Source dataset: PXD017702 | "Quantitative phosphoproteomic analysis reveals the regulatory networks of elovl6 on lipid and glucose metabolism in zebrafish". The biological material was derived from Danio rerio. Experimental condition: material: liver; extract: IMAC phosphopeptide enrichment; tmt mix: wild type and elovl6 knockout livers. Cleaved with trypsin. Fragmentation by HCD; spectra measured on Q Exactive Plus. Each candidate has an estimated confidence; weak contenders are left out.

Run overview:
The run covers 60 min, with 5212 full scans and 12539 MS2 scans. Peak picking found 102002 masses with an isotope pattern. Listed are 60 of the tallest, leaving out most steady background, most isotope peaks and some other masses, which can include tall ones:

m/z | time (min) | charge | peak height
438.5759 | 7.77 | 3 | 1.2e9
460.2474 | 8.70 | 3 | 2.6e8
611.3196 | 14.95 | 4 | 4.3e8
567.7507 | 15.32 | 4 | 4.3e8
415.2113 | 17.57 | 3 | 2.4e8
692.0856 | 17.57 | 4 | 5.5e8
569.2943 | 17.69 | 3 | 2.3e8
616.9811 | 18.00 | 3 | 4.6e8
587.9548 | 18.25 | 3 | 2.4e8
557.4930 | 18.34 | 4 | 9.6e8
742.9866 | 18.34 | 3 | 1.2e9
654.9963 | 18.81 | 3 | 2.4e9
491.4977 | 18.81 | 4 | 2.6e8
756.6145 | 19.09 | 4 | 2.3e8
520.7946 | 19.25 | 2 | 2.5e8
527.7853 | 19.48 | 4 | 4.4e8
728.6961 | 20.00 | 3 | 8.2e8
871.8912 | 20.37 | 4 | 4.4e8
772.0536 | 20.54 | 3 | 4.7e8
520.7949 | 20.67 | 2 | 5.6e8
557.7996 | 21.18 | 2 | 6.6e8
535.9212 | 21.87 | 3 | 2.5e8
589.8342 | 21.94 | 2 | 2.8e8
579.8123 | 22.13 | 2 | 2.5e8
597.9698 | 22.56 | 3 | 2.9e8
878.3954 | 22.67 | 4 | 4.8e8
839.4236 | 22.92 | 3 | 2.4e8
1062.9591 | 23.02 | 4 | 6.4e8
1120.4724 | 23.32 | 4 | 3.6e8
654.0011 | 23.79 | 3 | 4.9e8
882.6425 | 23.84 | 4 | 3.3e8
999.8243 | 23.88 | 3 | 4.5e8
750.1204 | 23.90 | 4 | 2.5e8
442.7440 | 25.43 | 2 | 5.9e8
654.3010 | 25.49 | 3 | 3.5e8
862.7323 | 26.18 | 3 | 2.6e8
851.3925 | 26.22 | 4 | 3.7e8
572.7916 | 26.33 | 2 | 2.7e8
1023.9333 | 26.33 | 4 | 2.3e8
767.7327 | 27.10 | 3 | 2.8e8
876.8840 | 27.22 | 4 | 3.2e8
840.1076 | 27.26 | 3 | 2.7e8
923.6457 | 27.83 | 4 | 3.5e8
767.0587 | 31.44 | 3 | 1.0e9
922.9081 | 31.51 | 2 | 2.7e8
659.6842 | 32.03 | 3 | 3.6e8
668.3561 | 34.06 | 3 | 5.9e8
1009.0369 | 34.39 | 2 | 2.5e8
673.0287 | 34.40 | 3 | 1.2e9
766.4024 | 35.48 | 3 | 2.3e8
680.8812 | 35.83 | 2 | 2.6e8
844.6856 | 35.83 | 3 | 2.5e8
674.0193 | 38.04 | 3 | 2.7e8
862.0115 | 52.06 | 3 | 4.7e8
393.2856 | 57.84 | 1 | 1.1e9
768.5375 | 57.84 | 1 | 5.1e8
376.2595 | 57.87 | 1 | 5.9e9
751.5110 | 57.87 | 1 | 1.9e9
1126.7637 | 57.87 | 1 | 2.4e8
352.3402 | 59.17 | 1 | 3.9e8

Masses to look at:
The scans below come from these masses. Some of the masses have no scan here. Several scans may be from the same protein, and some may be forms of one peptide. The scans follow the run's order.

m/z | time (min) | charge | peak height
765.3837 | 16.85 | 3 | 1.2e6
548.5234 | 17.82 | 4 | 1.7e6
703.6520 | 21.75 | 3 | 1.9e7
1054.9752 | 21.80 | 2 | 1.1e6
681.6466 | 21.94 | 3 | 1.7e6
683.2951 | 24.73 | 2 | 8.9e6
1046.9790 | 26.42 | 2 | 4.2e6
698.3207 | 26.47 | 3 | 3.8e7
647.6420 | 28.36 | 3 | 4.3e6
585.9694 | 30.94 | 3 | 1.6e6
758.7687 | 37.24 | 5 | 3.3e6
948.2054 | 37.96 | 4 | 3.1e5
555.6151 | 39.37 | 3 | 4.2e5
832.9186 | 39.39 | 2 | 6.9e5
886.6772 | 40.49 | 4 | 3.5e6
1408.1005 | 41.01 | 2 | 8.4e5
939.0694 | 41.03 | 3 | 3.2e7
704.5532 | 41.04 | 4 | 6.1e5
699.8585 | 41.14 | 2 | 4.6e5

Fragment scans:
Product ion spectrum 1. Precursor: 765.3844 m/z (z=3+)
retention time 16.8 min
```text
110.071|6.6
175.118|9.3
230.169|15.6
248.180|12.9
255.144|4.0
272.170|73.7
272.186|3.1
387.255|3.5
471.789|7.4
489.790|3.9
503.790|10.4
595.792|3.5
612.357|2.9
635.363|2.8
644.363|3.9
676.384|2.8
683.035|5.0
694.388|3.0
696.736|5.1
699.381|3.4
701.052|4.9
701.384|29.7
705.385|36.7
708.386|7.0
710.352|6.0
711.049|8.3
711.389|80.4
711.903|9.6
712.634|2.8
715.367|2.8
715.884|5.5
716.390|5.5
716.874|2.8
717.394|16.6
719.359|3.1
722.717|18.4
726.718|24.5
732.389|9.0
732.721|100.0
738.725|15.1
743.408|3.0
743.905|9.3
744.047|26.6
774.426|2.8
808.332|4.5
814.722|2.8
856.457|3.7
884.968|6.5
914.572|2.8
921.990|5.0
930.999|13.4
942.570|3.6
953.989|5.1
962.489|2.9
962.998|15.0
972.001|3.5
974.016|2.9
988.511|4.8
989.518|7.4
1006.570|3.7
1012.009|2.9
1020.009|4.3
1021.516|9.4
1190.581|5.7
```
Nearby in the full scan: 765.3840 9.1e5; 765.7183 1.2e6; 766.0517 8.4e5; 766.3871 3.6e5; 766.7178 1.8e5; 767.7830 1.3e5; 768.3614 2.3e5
Matches:
#1 [TMT6plex]-GQM[Oxidation]SK[TMT6plex]PPSQAPGAGSS[Phospho]PR, probability 95%
Protein: APC regulator of WNT-signaling pathway (apc, A0A0R4IWH7)
Peak identities: y1 (175.118); y2 (272.170); y8 (808.332); b5 (1006.570); b5 2+ (503.790); b8 2+ (644.363); b9 2+ (708.386); b10 2+ (743.905); b13 2+ (856.457); b14 2+ (884.968); y2-NH3 (255.144); y8-H3PO4 (710.352); y13-H3PO4 (1190.581); y13-H3PO4 2+ (595.792); y14-H3PO4 2+ (774.426); b5-CH4SO (942.570); b9-H2O 2+ (699.381); b16-H3PO4 2+ (962.998); a2 (387.255); prec-H3PO4 3+ (732.721); prec-CH4SO 3+ (744.047); tag ion (230.169)

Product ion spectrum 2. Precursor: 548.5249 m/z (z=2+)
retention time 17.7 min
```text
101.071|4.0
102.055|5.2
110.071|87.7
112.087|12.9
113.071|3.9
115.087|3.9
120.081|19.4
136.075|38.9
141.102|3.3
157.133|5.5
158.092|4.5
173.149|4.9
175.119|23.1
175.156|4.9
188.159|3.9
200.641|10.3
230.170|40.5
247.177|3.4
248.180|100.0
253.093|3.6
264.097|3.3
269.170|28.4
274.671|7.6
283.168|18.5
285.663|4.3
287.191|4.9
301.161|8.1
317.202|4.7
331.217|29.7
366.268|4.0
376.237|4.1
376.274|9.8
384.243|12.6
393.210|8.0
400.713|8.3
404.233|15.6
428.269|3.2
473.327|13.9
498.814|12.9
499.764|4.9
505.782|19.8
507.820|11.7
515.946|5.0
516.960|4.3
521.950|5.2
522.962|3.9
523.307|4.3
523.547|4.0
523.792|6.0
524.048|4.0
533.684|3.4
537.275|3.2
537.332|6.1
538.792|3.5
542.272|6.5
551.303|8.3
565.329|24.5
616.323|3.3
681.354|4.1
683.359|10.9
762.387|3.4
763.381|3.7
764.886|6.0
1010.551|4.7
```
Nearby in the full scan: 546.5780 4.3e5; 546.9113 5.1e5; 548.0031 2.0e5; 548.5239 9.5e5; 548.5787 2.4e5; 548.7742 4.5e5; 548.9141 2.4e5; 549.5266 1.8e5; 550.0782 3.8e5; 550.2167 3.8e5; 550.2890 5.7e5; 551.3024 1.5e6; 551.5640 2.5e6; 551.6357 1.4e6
Matches: no reliable match

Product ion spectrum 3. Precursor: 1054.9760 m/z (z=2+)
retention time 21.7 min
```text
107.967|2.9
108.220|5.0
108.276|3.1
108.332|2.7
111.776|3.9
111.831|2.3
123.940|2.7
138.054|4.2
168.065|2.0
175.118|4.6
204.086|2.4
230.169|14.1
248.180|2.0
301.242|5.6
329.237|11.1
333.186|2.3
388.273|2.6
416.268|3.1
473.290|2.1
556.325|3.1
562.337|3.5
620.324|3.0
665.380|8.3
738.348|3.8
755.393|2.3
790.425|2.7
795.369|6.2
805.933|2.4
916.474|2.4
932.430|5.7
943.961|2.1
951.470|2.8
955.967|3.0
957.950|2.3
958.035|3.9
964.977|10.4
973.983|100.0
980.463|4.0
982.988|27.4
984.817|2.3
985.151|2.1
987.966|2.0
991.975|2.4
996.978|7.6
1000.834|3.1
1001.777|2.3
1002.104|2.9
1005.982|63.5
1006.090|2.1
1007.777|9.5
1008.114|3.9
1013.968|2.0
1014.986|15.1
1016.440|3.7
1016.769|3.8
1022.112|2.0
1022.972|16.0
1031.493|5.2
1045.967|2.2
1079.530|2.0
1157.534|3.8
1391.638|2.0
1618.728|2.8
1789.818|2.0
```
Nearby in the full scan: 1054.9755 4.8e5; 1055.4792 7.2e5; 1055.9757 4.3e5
Matches:
#1 [TMT6plex]-VSGM[Oxidation]YAGS[Phospho]VHGGAGGYGTR, probability 99%
Protein: Keratin 91 (krt91, Q6DHB6) (or a close relative)
Peak identities: y1 (175.118); y3 (333.186); y8 (738.348); y9 (795.369); y10 (932.430); y11 (1031.493); b1 (329.237); b2 (416.268); b3 (473.290); b4 (620.324); y13-H3PO4 (1157.534); y15-H3PO4 (1391.638); b4-CH4SO (556.325); b6-CH4SO (790.425); b8-H3PO4 (980.463); b9-H3PO4 (1079.530); a1 (301.242); a2 (388.273); prec-H3PO4 2+ (1005.982); prec-CH4SO 2+ (1022.972); prec-H2O 2+ (1045.967); tag ion (230.169)

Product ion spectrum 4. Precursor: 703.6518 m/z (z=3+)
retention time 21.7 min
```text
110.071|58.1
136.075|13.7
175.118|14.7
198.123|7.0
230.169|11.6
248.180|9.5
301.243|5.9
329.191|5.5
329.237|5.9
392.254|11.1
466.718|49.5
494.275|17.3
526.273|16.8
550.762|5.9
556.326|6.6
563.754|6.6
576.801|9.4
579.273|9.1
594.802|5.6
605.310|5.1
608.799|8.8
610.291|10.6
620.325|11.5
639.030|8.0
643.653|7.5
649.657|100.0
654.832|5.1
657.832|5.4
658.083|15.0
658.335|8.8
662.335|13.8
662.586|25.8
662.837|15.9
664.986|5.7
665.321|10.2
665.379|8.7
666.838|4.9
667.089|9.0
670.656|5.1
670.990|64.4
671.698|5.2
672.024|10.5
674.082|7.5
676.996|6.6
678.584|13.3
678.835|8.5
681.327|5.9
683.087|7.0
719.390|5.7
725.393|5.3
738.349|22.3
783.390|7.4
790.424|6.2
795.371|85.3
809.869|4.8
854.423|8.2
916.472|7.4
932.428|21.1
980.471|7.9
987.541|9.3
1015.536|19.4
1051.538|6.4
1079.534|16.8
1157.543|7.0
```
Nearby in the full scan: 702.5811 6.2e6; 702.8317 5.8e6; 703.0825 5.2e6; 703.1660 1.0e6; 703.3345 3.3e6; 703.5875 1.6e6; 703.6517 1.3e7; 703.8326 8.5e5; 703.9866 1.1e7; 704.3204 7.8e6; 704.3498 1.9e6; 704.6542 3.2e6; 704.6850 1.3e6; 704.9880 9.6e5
Same neutral mass as scan 3, at another charge and at about the same time. Shared peaks include that scan's b1, b4, y1, y8, y9 and y10.
Matches:
#1 [TMT6plex]-VSGM[Oxidation]YAGS[Phospho]VHGGAGGYGTR, probability 99%
Protein: Keratin 91 (krt91, Q6DHB6) (or a close relative)
Peak identities: y1 (175.118); y6 (610.291); y7 (681.327); y8 (738.349); y9 (795.371); y10 (932.428); y10 2+ (466.718); b1 (329.237); b4 (620.325); b5 (783.390); b6 (854.423); y12-H3PO4 2+ (550.762); y13-H3PO4 (1157.543); y13-H3PO4 2+ (579.273); b4-CH4SO (556.326); b5-CH4SO (719.390); b6-CH4SO (790.424); b8-H3PO4 (980.471); b9-H3PO4 (1079.534); b10-H3PO4 2+ (608.799); a1 (301.243); prec-H3PO4 3+ (670.990); immonium H (110.071); immonium Y (136.075); tag ion (230.169)

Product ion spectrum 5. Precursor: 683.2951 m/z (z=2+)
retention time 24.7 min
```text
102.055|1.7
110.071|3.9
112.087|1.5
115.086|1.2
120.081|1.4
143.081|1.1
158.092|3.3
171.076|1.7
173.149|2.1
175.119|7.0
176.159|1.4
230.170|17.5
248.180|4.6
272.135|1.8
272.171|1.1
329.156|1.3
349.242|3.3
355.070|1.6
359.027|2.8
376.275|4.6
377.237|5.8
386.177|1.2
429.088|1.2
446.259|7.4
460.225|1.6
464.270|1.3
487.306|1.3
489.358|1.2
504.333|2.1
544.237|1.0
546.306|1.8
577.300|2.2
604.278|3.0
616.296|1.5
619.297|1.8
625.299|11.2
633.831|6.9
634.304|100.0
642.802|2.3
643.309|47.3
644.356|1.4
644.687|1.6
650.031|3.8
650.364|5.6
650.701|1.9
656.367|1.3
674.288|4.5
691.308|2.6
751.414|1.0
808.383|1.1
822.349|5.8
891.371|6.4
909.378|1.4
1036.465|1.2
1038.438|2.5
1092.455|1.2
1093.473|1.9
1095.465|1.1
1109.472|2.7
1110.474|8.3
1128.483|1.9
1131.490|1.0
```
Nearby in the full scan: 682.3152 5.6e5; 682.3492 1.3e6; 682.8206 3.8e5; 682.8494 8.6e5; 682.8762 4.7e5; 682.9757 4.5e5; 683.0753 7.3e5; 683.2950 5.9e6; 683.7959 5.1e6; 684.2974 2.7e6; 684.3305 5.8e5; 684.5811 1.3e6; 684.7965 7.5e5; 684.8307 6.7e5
Matches:
#1 [TMT6plex]-FS[Phospho]MSGSGGGGGR, probability 99%
Protein: Keratin 91 (krt91, Q6DHB6) (or a close relative)
Peak identities: y1 (175.119); y6 (460.225); y8 (604.278); y9 (691.308); y10 (822.349); b1 (377.237); b2 (544.237); y1-NH3 (158.092); y3-NH3 (272.135); y4-NH3 (329.156); y5-NH3 (386.177); y11-H3PO4 (891.371); b2-H3PO4 (446.259); b3-H3PO4 (577.300); b6-H3PO4 (808.383); b10-H3PO4 (1036.465); a1 (349.242); prec-H3PO4 2+ (634.304); prec-H2O 2+ (674.288); immonium R-NH3 (112.087); immonium F (120.081); tag ion (230.170)

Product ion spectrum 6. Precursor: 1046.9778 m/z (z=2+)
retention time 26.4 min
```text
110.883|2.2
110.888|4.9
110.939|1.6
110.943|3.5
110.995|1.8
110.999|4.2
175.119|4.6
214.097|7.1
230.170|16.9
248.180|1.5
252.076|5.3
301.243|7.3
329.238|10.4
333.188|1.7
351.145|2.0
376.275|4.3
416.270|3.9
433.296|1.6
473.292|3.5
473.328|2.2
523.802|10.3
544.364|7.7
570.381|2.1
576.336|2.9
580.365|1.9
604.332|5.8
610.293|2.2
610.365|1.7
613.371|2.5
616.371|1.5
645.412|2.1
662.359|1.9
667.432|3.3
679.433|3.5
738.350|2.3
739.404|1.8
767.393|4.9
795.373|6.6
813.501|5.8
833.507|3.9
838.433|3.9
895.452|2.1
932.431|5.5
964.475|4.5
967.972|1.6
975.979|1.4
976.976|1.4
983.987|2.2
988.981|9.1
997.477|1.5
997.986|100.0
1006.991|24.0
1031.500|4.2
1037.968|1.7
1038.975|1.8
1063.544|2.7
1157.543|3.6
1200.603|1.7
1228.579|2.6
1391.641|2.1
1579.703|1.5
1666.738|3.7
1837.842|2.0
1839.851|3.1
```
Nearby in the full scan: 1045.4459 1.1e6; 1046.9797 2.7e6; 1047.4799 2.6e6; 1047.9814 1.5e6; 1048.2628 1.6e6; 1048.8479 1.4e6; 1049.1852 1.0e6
Compared with scan 4, the neutral mass is about 15.99 Da lighter. Recurring here: that scan's b1, y1, y6, y8, y9 and y10. Moved by the same mass: that scan's b4 to 604.332, b5 to 767.393, b6 to 838.433.
Matches:
#1 [TMT6plex]-VSGMYAGS[Phospho]VHGGAGGYGTR, probability 99%
Protein: Keratin 91 (krt91, Q6DHB6) (or a close relative)
Peak identities: y1 (175.119); y3 (333.188); y6 (610.293); y8 (738.350); y9 (795.373); y10 (932.431); y11 (1031.500); b1 (329.238); b2 (416.270); b3 (473.292); b4 (604.332); b5 (767.393); b6 (838.433); b7 (895.452); y13-H3PO4 (1157.543); y14-H3PO4 (1228.579); y15-H3PO4 (1391.641); y18-H3PO4 (1666.738); b8-H3PO4 (964.475); b9-H3PO4 (1063.544); b10-H3PO4 (1200.603); b15-H2O (1579.703); a1 (301.243); a4 (576.336); a5 (739.404); prec-H3PO4 2+ (997.986); prec-H2O 2+ (1037.968); tag ion (230.170)

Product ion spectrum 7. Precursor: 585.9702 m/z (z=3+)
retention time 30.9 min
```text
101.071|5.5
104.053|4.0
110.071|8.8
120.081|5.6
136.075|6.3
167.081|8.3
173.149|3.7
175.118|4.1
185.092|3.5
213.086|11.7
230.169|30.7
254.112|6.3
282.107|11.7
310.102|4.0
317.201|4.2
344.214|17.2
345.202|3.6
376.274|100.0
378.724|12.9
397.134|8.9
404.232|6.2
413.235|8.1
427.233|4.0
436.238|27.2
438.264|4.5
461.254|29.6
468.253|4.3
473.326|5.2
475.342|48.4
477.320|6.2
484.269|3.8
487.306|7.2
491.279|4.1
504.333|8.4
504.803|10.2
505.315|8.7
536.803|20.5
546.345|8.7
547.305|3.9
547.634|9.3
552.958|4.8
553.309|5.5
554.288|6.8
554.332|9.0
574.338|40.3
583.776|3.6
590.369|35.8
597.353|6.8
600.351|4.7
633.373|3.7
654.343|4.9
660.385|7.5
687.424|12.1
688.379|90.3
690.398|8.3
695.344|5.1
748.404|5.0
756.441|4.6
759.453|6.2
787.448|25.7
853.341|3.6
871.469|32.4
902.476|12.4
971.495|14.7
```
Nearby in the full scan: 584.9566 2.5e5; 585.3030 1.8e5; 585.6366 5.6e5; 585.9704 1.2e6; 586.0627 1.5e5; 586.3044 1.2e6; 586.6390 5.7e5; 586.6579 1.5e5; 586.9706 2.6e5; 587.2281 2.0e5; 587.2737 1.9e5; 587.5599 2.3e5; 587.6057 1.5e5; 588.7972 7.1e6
Matches:
#1 [TMT6plex]-SSGLNVDS[Phospho]PDVK[TMT6plex], probability 99%
Protein: Uncharacterized protein rab11fip1a isoform X1 (rab11fip1a, A0AC58GBF0)
Peak identities: y1 (376.274); y2 (475.342); y3 (590.369); y4 (687.424); y4 2+ (344.214); b1 (317.201); b2 (404.232); b3 (461.254); b4 (574.338); b5 (688.379); b6 (787.448); b7 (902.476); y5-H3PO4 (756.441); y5-H3PO4 2+ (378.724); y6-H3PO4 (871.469); y6-H3PO4 2+ (436.238); b8-H3PO4 (971.495); a4 (546.345); a5 (660.385); a6 (759.453); prec-H3PO4 3+ (553.309); int PD-CO (185.092); int PD (213.086); tag ion (230.169)

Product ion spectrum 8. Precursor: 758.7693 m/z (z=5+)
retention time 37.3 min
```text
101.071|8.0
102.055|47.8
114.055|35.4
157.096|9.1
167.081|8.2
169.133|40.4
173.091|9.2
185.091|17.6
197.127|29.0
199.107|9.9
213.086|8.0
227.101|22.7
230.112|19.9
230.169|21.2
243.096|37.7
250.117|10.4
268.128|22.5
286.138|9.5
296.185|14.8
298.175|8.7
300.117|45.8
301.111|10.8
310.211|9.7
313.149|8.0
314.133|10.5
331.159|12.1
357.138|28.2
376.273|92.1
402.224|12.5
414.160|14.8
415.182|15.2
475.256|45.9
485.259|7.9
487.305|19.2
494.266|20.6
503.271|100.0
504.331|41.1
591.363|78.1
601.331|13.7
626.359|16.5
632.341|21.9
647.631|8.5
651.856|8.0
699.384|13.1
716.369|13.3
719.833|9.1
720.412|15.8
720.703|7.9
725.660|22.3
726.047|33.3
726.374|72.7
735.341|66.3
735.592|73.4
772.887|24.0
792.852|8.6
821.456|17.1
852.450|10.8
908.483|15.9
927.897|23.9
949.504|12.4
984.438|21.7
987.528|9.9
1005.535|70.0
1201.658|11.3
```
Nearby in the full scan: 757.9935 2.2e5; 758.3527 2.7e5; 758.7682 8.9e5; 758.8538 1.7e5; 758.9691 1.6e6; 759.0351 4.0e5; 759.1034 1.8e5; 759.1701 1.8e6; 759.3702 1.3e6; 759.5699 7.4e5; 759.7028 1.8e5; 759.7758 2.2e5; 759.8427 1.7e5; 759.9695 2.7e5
Matches:
#1 [Acetyl]-AEGGGPES[Phospho]GNASDPDEK[TMT6plex]PVITQTPVPSTESQK[TMT6plex], probability 40%
#2 [Acetyl]-AEGGGPESGNAS[Phospho]DPDEK[TMT6plex]PVITQTPVPSTESQK[TMT6plex], probability 35%
#3 [Acetyl]-AEGGGPESGNASDPDEK[TMT6plex]PVIT[Phospho]QTPVPSTESQK[TMT6plex], probability 10%
#4 [Acetyl]-AEGGGPESGNASDPDEK[TMT6plex]PVITQT[Phospho]PVPSTESQK[TMT6plex], probability 5%
Protein: Ubiquitin carboxyl-terminal hydrolase 4 (usp4, E7EZD6)
Peak identities (first sequence): y1 (376.273); y2 (504.331); y3 (591.363); y3 2+ (296.185); y5 (821.456); y6 (908.483); y7 (1005.535); y7 2+ (503.271); y9 (1201.658); y9 2+ (601.331); y10 2+ (651.856); b1 (114.055); b2 (243.096); b3 (300.117); b4 (357.138); b5 (414.160); y2-NH3 (487.305); y5-H2O 2+ (402.224); y7-H2O (987.528); y7-H2O 2+ (494.266); int PS-CO (157.096); int PS-H2O (167.081); int PV-CO (169.133); int PS (185.091); int PV (197.127); int TP (199.107); int DP (213.086); int PE (227.101); int TQ (230.112); int PST-H2O (268.128); int PST (286.138); int TPV (298.175); int EGGG (301.111); int PVI (310.211); int TQT-H2O (313.149); int TQT (331.159); int PSTE (415.182); int PDEK[TMT6plex] (699.384); immonium Q (101.071); immonium E (102.055); tag ion (230.169)

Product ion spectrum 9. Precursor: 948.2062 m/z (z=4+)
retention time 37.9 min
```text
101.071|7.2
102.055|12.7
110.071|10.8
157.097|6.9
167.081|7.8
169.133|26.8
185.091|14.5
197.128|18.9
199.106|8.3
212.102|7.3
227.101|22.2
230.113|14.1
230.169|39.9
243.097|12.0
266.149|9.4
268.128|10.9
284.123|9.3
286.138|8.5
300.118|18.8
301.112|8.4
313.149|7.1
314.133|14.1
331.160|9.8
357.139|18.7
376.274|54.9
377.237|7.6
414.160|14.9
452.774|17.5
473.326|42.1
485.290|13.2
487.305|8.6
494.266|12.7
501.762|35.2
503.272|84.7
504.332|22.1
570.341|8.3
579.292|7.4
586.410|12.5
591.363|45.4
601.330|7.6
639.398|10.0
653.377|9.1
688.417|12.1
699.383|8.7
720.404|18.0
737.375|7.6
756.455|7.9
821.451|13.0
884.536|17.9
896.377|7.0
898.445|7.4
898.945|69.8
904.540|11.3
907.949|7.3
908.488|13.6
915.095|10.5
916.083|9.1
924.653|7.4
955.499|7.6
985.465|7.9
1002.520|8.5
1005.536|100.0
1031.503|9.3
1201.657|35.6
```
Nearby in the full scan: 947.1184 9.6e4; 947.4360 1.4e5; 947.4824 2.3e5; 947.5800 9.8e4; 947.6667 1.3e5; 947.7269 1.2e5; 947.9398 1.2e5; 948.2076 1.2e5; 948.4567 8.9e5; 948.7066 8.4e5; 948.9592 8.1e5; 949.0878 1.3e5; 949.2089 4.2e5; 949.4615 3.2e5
Matches:
#1 [Acetyl]-AEGGGPES[Phospho]GNASDPDEK[TMT6plex]PVITQTPVPSTESQK[TMT6plex], probability 35%
#2 [Acetyl]-AEGGGPESGNAS[Phospho]DPDEK[TMT6plex]PVITQTPVPSTESQK[TMT6plex], probability 30%
#3 [Acetyl]-AEGGGPESGNASDPDEK[TMT6plex]PVITQT[Phospho]PVPSTESQK[TMT6plex], probability 20%
#4 [Acetyl]-AEGGGPESGNASDPDEK[TMT6plex]PVIT[Phospho]QTPVPSTESQK[TMT6plex], probability 10%
Protein: Ubiquitin carboxyl-terminal hydrolase 4 (usp4, E7EZD6)
Peak identities (first sequence): y1 (376.274); y2 (504.332); y3 (591.363); y4 (720.404); y5 (821.451); y6 (908.488); y7 (1005.536); y7 2+ (503.272); y9 (1201.657); y9 2+ (601.330); b2 (243.097); b3 (300.118); b4 (357.139); b5 (414.160); y2-NH3 (487.305); y7-H2O 2+ (494.266); int PS-CO (157.097); int PS-H2O (167.081); int PV-CO (169.133); int PS (185.091); int PV (197.128); int TP (199.106); int GGP (212.102); int PE (227.101); int TQ (230.113); int PST-H2O (268.128); int GPE (284.123); int PST (286.138); int EGGG (301.112); int TQT-H2O (313.149); int TQT (331.160); int PDEK[TMT6plex] (699.383); immonium Q (101.071); immonium E (102.055); tag ion (230.169)

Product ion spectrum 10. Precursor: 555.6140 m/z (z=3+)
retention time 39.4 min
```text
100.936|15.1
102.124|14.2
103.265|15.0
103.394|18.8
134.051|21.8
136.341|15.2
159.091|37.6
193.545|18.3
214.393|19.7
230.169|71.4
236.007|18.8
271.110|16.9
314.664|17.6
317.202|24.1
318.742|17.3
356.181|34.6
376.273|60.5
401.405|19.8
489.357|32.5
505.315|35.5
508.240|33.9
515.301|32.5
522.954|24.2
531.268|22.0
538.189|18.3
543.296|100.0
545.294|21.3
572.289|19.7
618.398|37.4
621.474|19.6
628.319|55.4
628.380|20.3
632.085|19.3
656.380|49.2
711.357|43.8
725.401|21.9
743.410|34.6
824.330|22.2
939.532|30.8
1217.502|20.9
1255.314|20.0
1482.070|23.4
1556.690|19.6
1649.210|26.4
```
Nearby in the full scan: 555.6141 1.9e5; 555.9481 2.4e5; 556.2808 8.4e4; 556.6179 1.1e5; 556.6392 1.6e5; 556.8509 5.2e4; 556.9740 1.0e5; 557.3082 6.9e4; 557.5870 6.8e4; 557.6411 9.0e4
Matches:
#1 [TMT6plex]-SPELSLT[Phospho]PQMPR, probability 98%
Protein: Pacs1 protein (pacs1a, A5PKS9)
Peak identities: y4 (531.268); y5 (628.319); y5 2+ (314.664); b1 (317.202); b3 (543.296); b4 (656.380); b5 (743.410); y6-H3PO4 (711.357); y6-H3PO4 2+ (356.181); b5-H2O (725.401); b7-H3PO4 (939.532); a3 (515.301); a4 (628.380); prec-H3PO4 3+ (522.954); tag ion (230.169)

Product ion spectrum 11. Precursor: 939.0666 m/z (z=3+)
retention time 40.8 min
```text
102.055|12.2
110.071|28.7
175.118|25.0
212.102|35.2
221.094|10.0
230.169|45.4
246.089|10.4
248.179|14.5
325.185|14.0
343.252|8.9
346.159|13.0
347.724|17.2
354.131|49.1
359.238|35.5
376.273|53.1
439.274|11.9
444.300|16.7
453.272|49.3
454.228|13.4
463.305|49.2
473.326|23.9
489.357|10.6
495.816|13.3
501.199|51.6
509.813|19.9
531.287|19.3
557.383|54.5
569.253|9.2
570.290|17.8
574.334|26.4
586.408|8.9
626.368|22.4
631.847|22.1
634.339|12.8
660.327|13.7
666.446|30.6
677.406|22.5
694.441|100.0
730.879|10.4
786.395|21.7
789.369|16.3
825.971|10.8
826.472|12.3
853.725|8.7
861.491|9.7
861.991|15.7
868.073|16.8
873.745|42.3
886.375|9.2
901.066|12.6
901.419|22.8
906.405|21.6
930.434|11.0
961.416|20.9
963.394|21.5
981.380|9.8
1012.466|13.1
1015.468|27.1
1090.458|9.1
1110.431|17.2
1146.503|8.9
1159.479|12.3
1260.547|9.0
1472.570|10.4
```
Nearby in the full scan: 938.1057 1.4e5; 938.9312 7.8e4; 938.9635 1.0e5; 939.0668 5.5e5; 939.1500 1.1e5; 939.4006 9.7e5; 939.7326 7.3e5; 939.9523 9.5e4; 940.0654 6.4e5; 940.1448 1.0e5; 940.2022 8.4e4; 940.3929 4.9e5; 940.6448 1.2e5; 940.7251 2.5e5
Matches:
#1 [TMT6plex]-ITLHPNLEDS[Phospho]ES[Phospho]EGDEEGDALR, probability 99%
Protein: Ecotropic viral integration site 5 protein homolog isoform X1 (evi5b, A0A8M3ATD7)
Peak identities: y1 (175.118); y3 (359.238); y5 (531.287); y6 (660.327); y7 (789.369); y9 (961.416); y10 (1090.458); b1 (343.252); b2 (444.300); b3 (557.383); b4 (694.441); b4 2+ (347.724); b6 2+ (453.272); b7 2+ (509.813); b8 2+ (574.334); b9 2+ (631.847); y11-H3PO4 (1159.479); b11-H3PO4 2+ (730.879); a4 (666.446); prec-H3PO4 3+ (906.405); int PNL (325.185); int PNLE (454.228); int PNLED (569.253); immonium E (102.055); immonium H (110.071); tag ion (230.169)

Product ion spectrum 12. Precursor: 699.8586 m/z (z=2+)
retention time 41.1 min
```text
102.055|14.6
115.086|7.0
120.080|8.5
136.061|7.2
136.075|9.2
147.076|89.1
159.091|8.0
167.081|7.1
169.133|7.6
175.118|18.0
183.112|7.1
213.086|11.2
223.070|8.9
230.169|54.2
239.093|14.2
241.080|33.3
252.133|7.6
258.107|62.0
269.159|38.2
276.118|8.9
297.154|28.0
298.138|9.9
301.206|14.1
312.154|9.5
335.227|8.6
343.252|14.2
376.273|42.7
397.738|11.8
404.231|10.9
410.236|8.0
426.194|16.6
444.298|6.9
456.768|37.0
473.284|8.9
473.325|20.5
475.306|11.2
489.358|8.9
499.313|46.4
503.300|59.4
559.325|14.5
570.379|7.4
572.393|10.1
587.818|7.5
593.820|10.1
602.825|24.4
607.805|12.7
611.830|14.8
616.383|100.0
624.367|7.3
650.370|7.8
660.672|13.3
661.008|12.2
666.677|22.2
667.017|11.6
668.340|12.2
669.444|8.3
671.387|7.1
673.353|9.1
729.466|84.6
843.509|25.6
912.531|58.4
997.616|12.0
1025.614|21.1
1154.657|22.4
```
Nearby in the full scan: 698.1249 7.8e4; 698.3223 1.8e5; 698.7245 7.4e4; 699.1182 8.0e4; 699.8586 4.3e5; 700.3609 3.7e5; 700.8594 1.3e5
Matches:
#1 [TMT6plex]-SSVLLNS[Phospho]LEQ, probability 99%
Protein: G-protein coupled receptor 183-A (gpr183a, A5PLE7)
Peak identities: y1 (147.076); y2 (276.118); b2 (404.231); b3 (503.300); b4 (616.383); b5 (729.466); b6 (843.509); y2-H2O (258.107); b7-H3PO4 (912.531); b8-H3PO4 (1025.614); b9-H3PO4 (1154.657); a3 (475.306); immonium E (102.055); tag ion (230.169)

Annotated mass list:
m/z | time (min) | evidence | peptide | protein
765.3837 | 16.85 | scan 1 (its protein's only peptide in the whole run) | [TMT6plex]-GQM[Oxidation]SK[TMT6plex]PPSQAPGAGSS[Phospho]PR | apc (rests on one peptide)
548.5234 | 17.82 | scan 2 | unlabelled | -
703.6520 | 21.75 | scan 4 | [TMT6plex]-VSGM[Oxidation]YAGS[Phospho]VHGGAGGYGTR | krt91 (or a close relative)
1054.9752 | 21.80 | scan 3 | [TMT6plex]-VSGM[Oxidation]YAGS[Phospho]VHGGAGGYGTR | krt91 (or a close relative)
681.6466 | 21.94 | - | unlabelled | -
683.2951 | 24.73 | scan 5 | [TMT6plex]-FS[Phospho]MSGSGGGGGR | krt91 (or a close relative)
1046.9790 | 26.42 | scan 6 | [TMT6plex]-VSGMYAGS[Phospho]VHGGAGGYGTR | krt91 (or a close relative)
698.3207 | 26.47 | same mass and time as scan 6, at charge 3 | [TMT6plex]-VSGMYAGS[Phospho]VHGGAGGYGTR | krt91 (or a close relative)
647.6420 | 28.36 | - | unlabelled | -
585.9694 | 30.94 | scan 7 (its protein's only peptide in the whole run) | [TMT6plex]-SSGLNVDS[Phospho]PDVK[TMT6plex] | rab11fip1a (rests on one peptide)
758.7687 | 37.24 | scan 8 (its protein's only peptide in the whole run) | [Acetyl]-AEGGGPES[Phospho]GNASDPDEK[TMT6plex]PVITQTPVPSTESQK[TMT6plex] (site uncertain) | usp4 (rests on one peptide)
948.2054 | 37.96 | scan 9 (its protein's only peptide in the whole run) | [Acetyl]-AEGGGPES[Phospho]GNASDPDEK[TMT6plex]PVITQTPVPSTESQK[TMT6plex] (site uncertain) | usp4 (rests on one peptide)
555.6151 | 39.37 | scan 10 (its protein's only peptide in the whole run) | [TMT6plex]-SPELSLT[Phospho]PQMPR | pacs1a (rests on one peptide)
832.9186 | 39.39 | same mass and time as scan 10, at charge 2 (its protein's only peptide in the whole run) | [TMT6plex]-SPELSLT[Phospho]PQMPR | pacs1a (rests on one peptide)
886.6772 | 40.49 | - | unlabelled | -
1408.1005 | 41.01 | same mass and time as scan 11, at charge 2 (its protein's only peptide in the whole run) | [TMT6plex]-ITLHPNLEDS[Phospho]ES[Phospho]EGDEEGDALR | evi5b (rests on one peptide)
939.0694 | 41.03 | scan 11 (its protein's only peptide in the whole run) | [TMT6plex]-ITLHPNLEDS[Phospho]ES[Phospho]EGDEEGDALR | evi5b (rests on one peptide)
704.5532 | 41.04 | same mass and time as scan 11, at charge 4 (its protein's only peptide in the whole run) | [TMT6plex]-ITLHPNLEDS[Phospho]ES[Phospho]EGDEEGDALR | evi5b (rests on one peptide)
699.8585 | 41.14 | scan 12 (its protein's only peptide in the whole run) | [TMT6plex]-SSVLLNS[Phospho]LEQ | gpr183a (rests on one peptide)

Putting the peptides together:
- Scans 3, 4, 5 and 6: 2 peptides of Keratin 91 (krt91, Q6DHB6). These scans cover residues 22-52 of its 466 residues.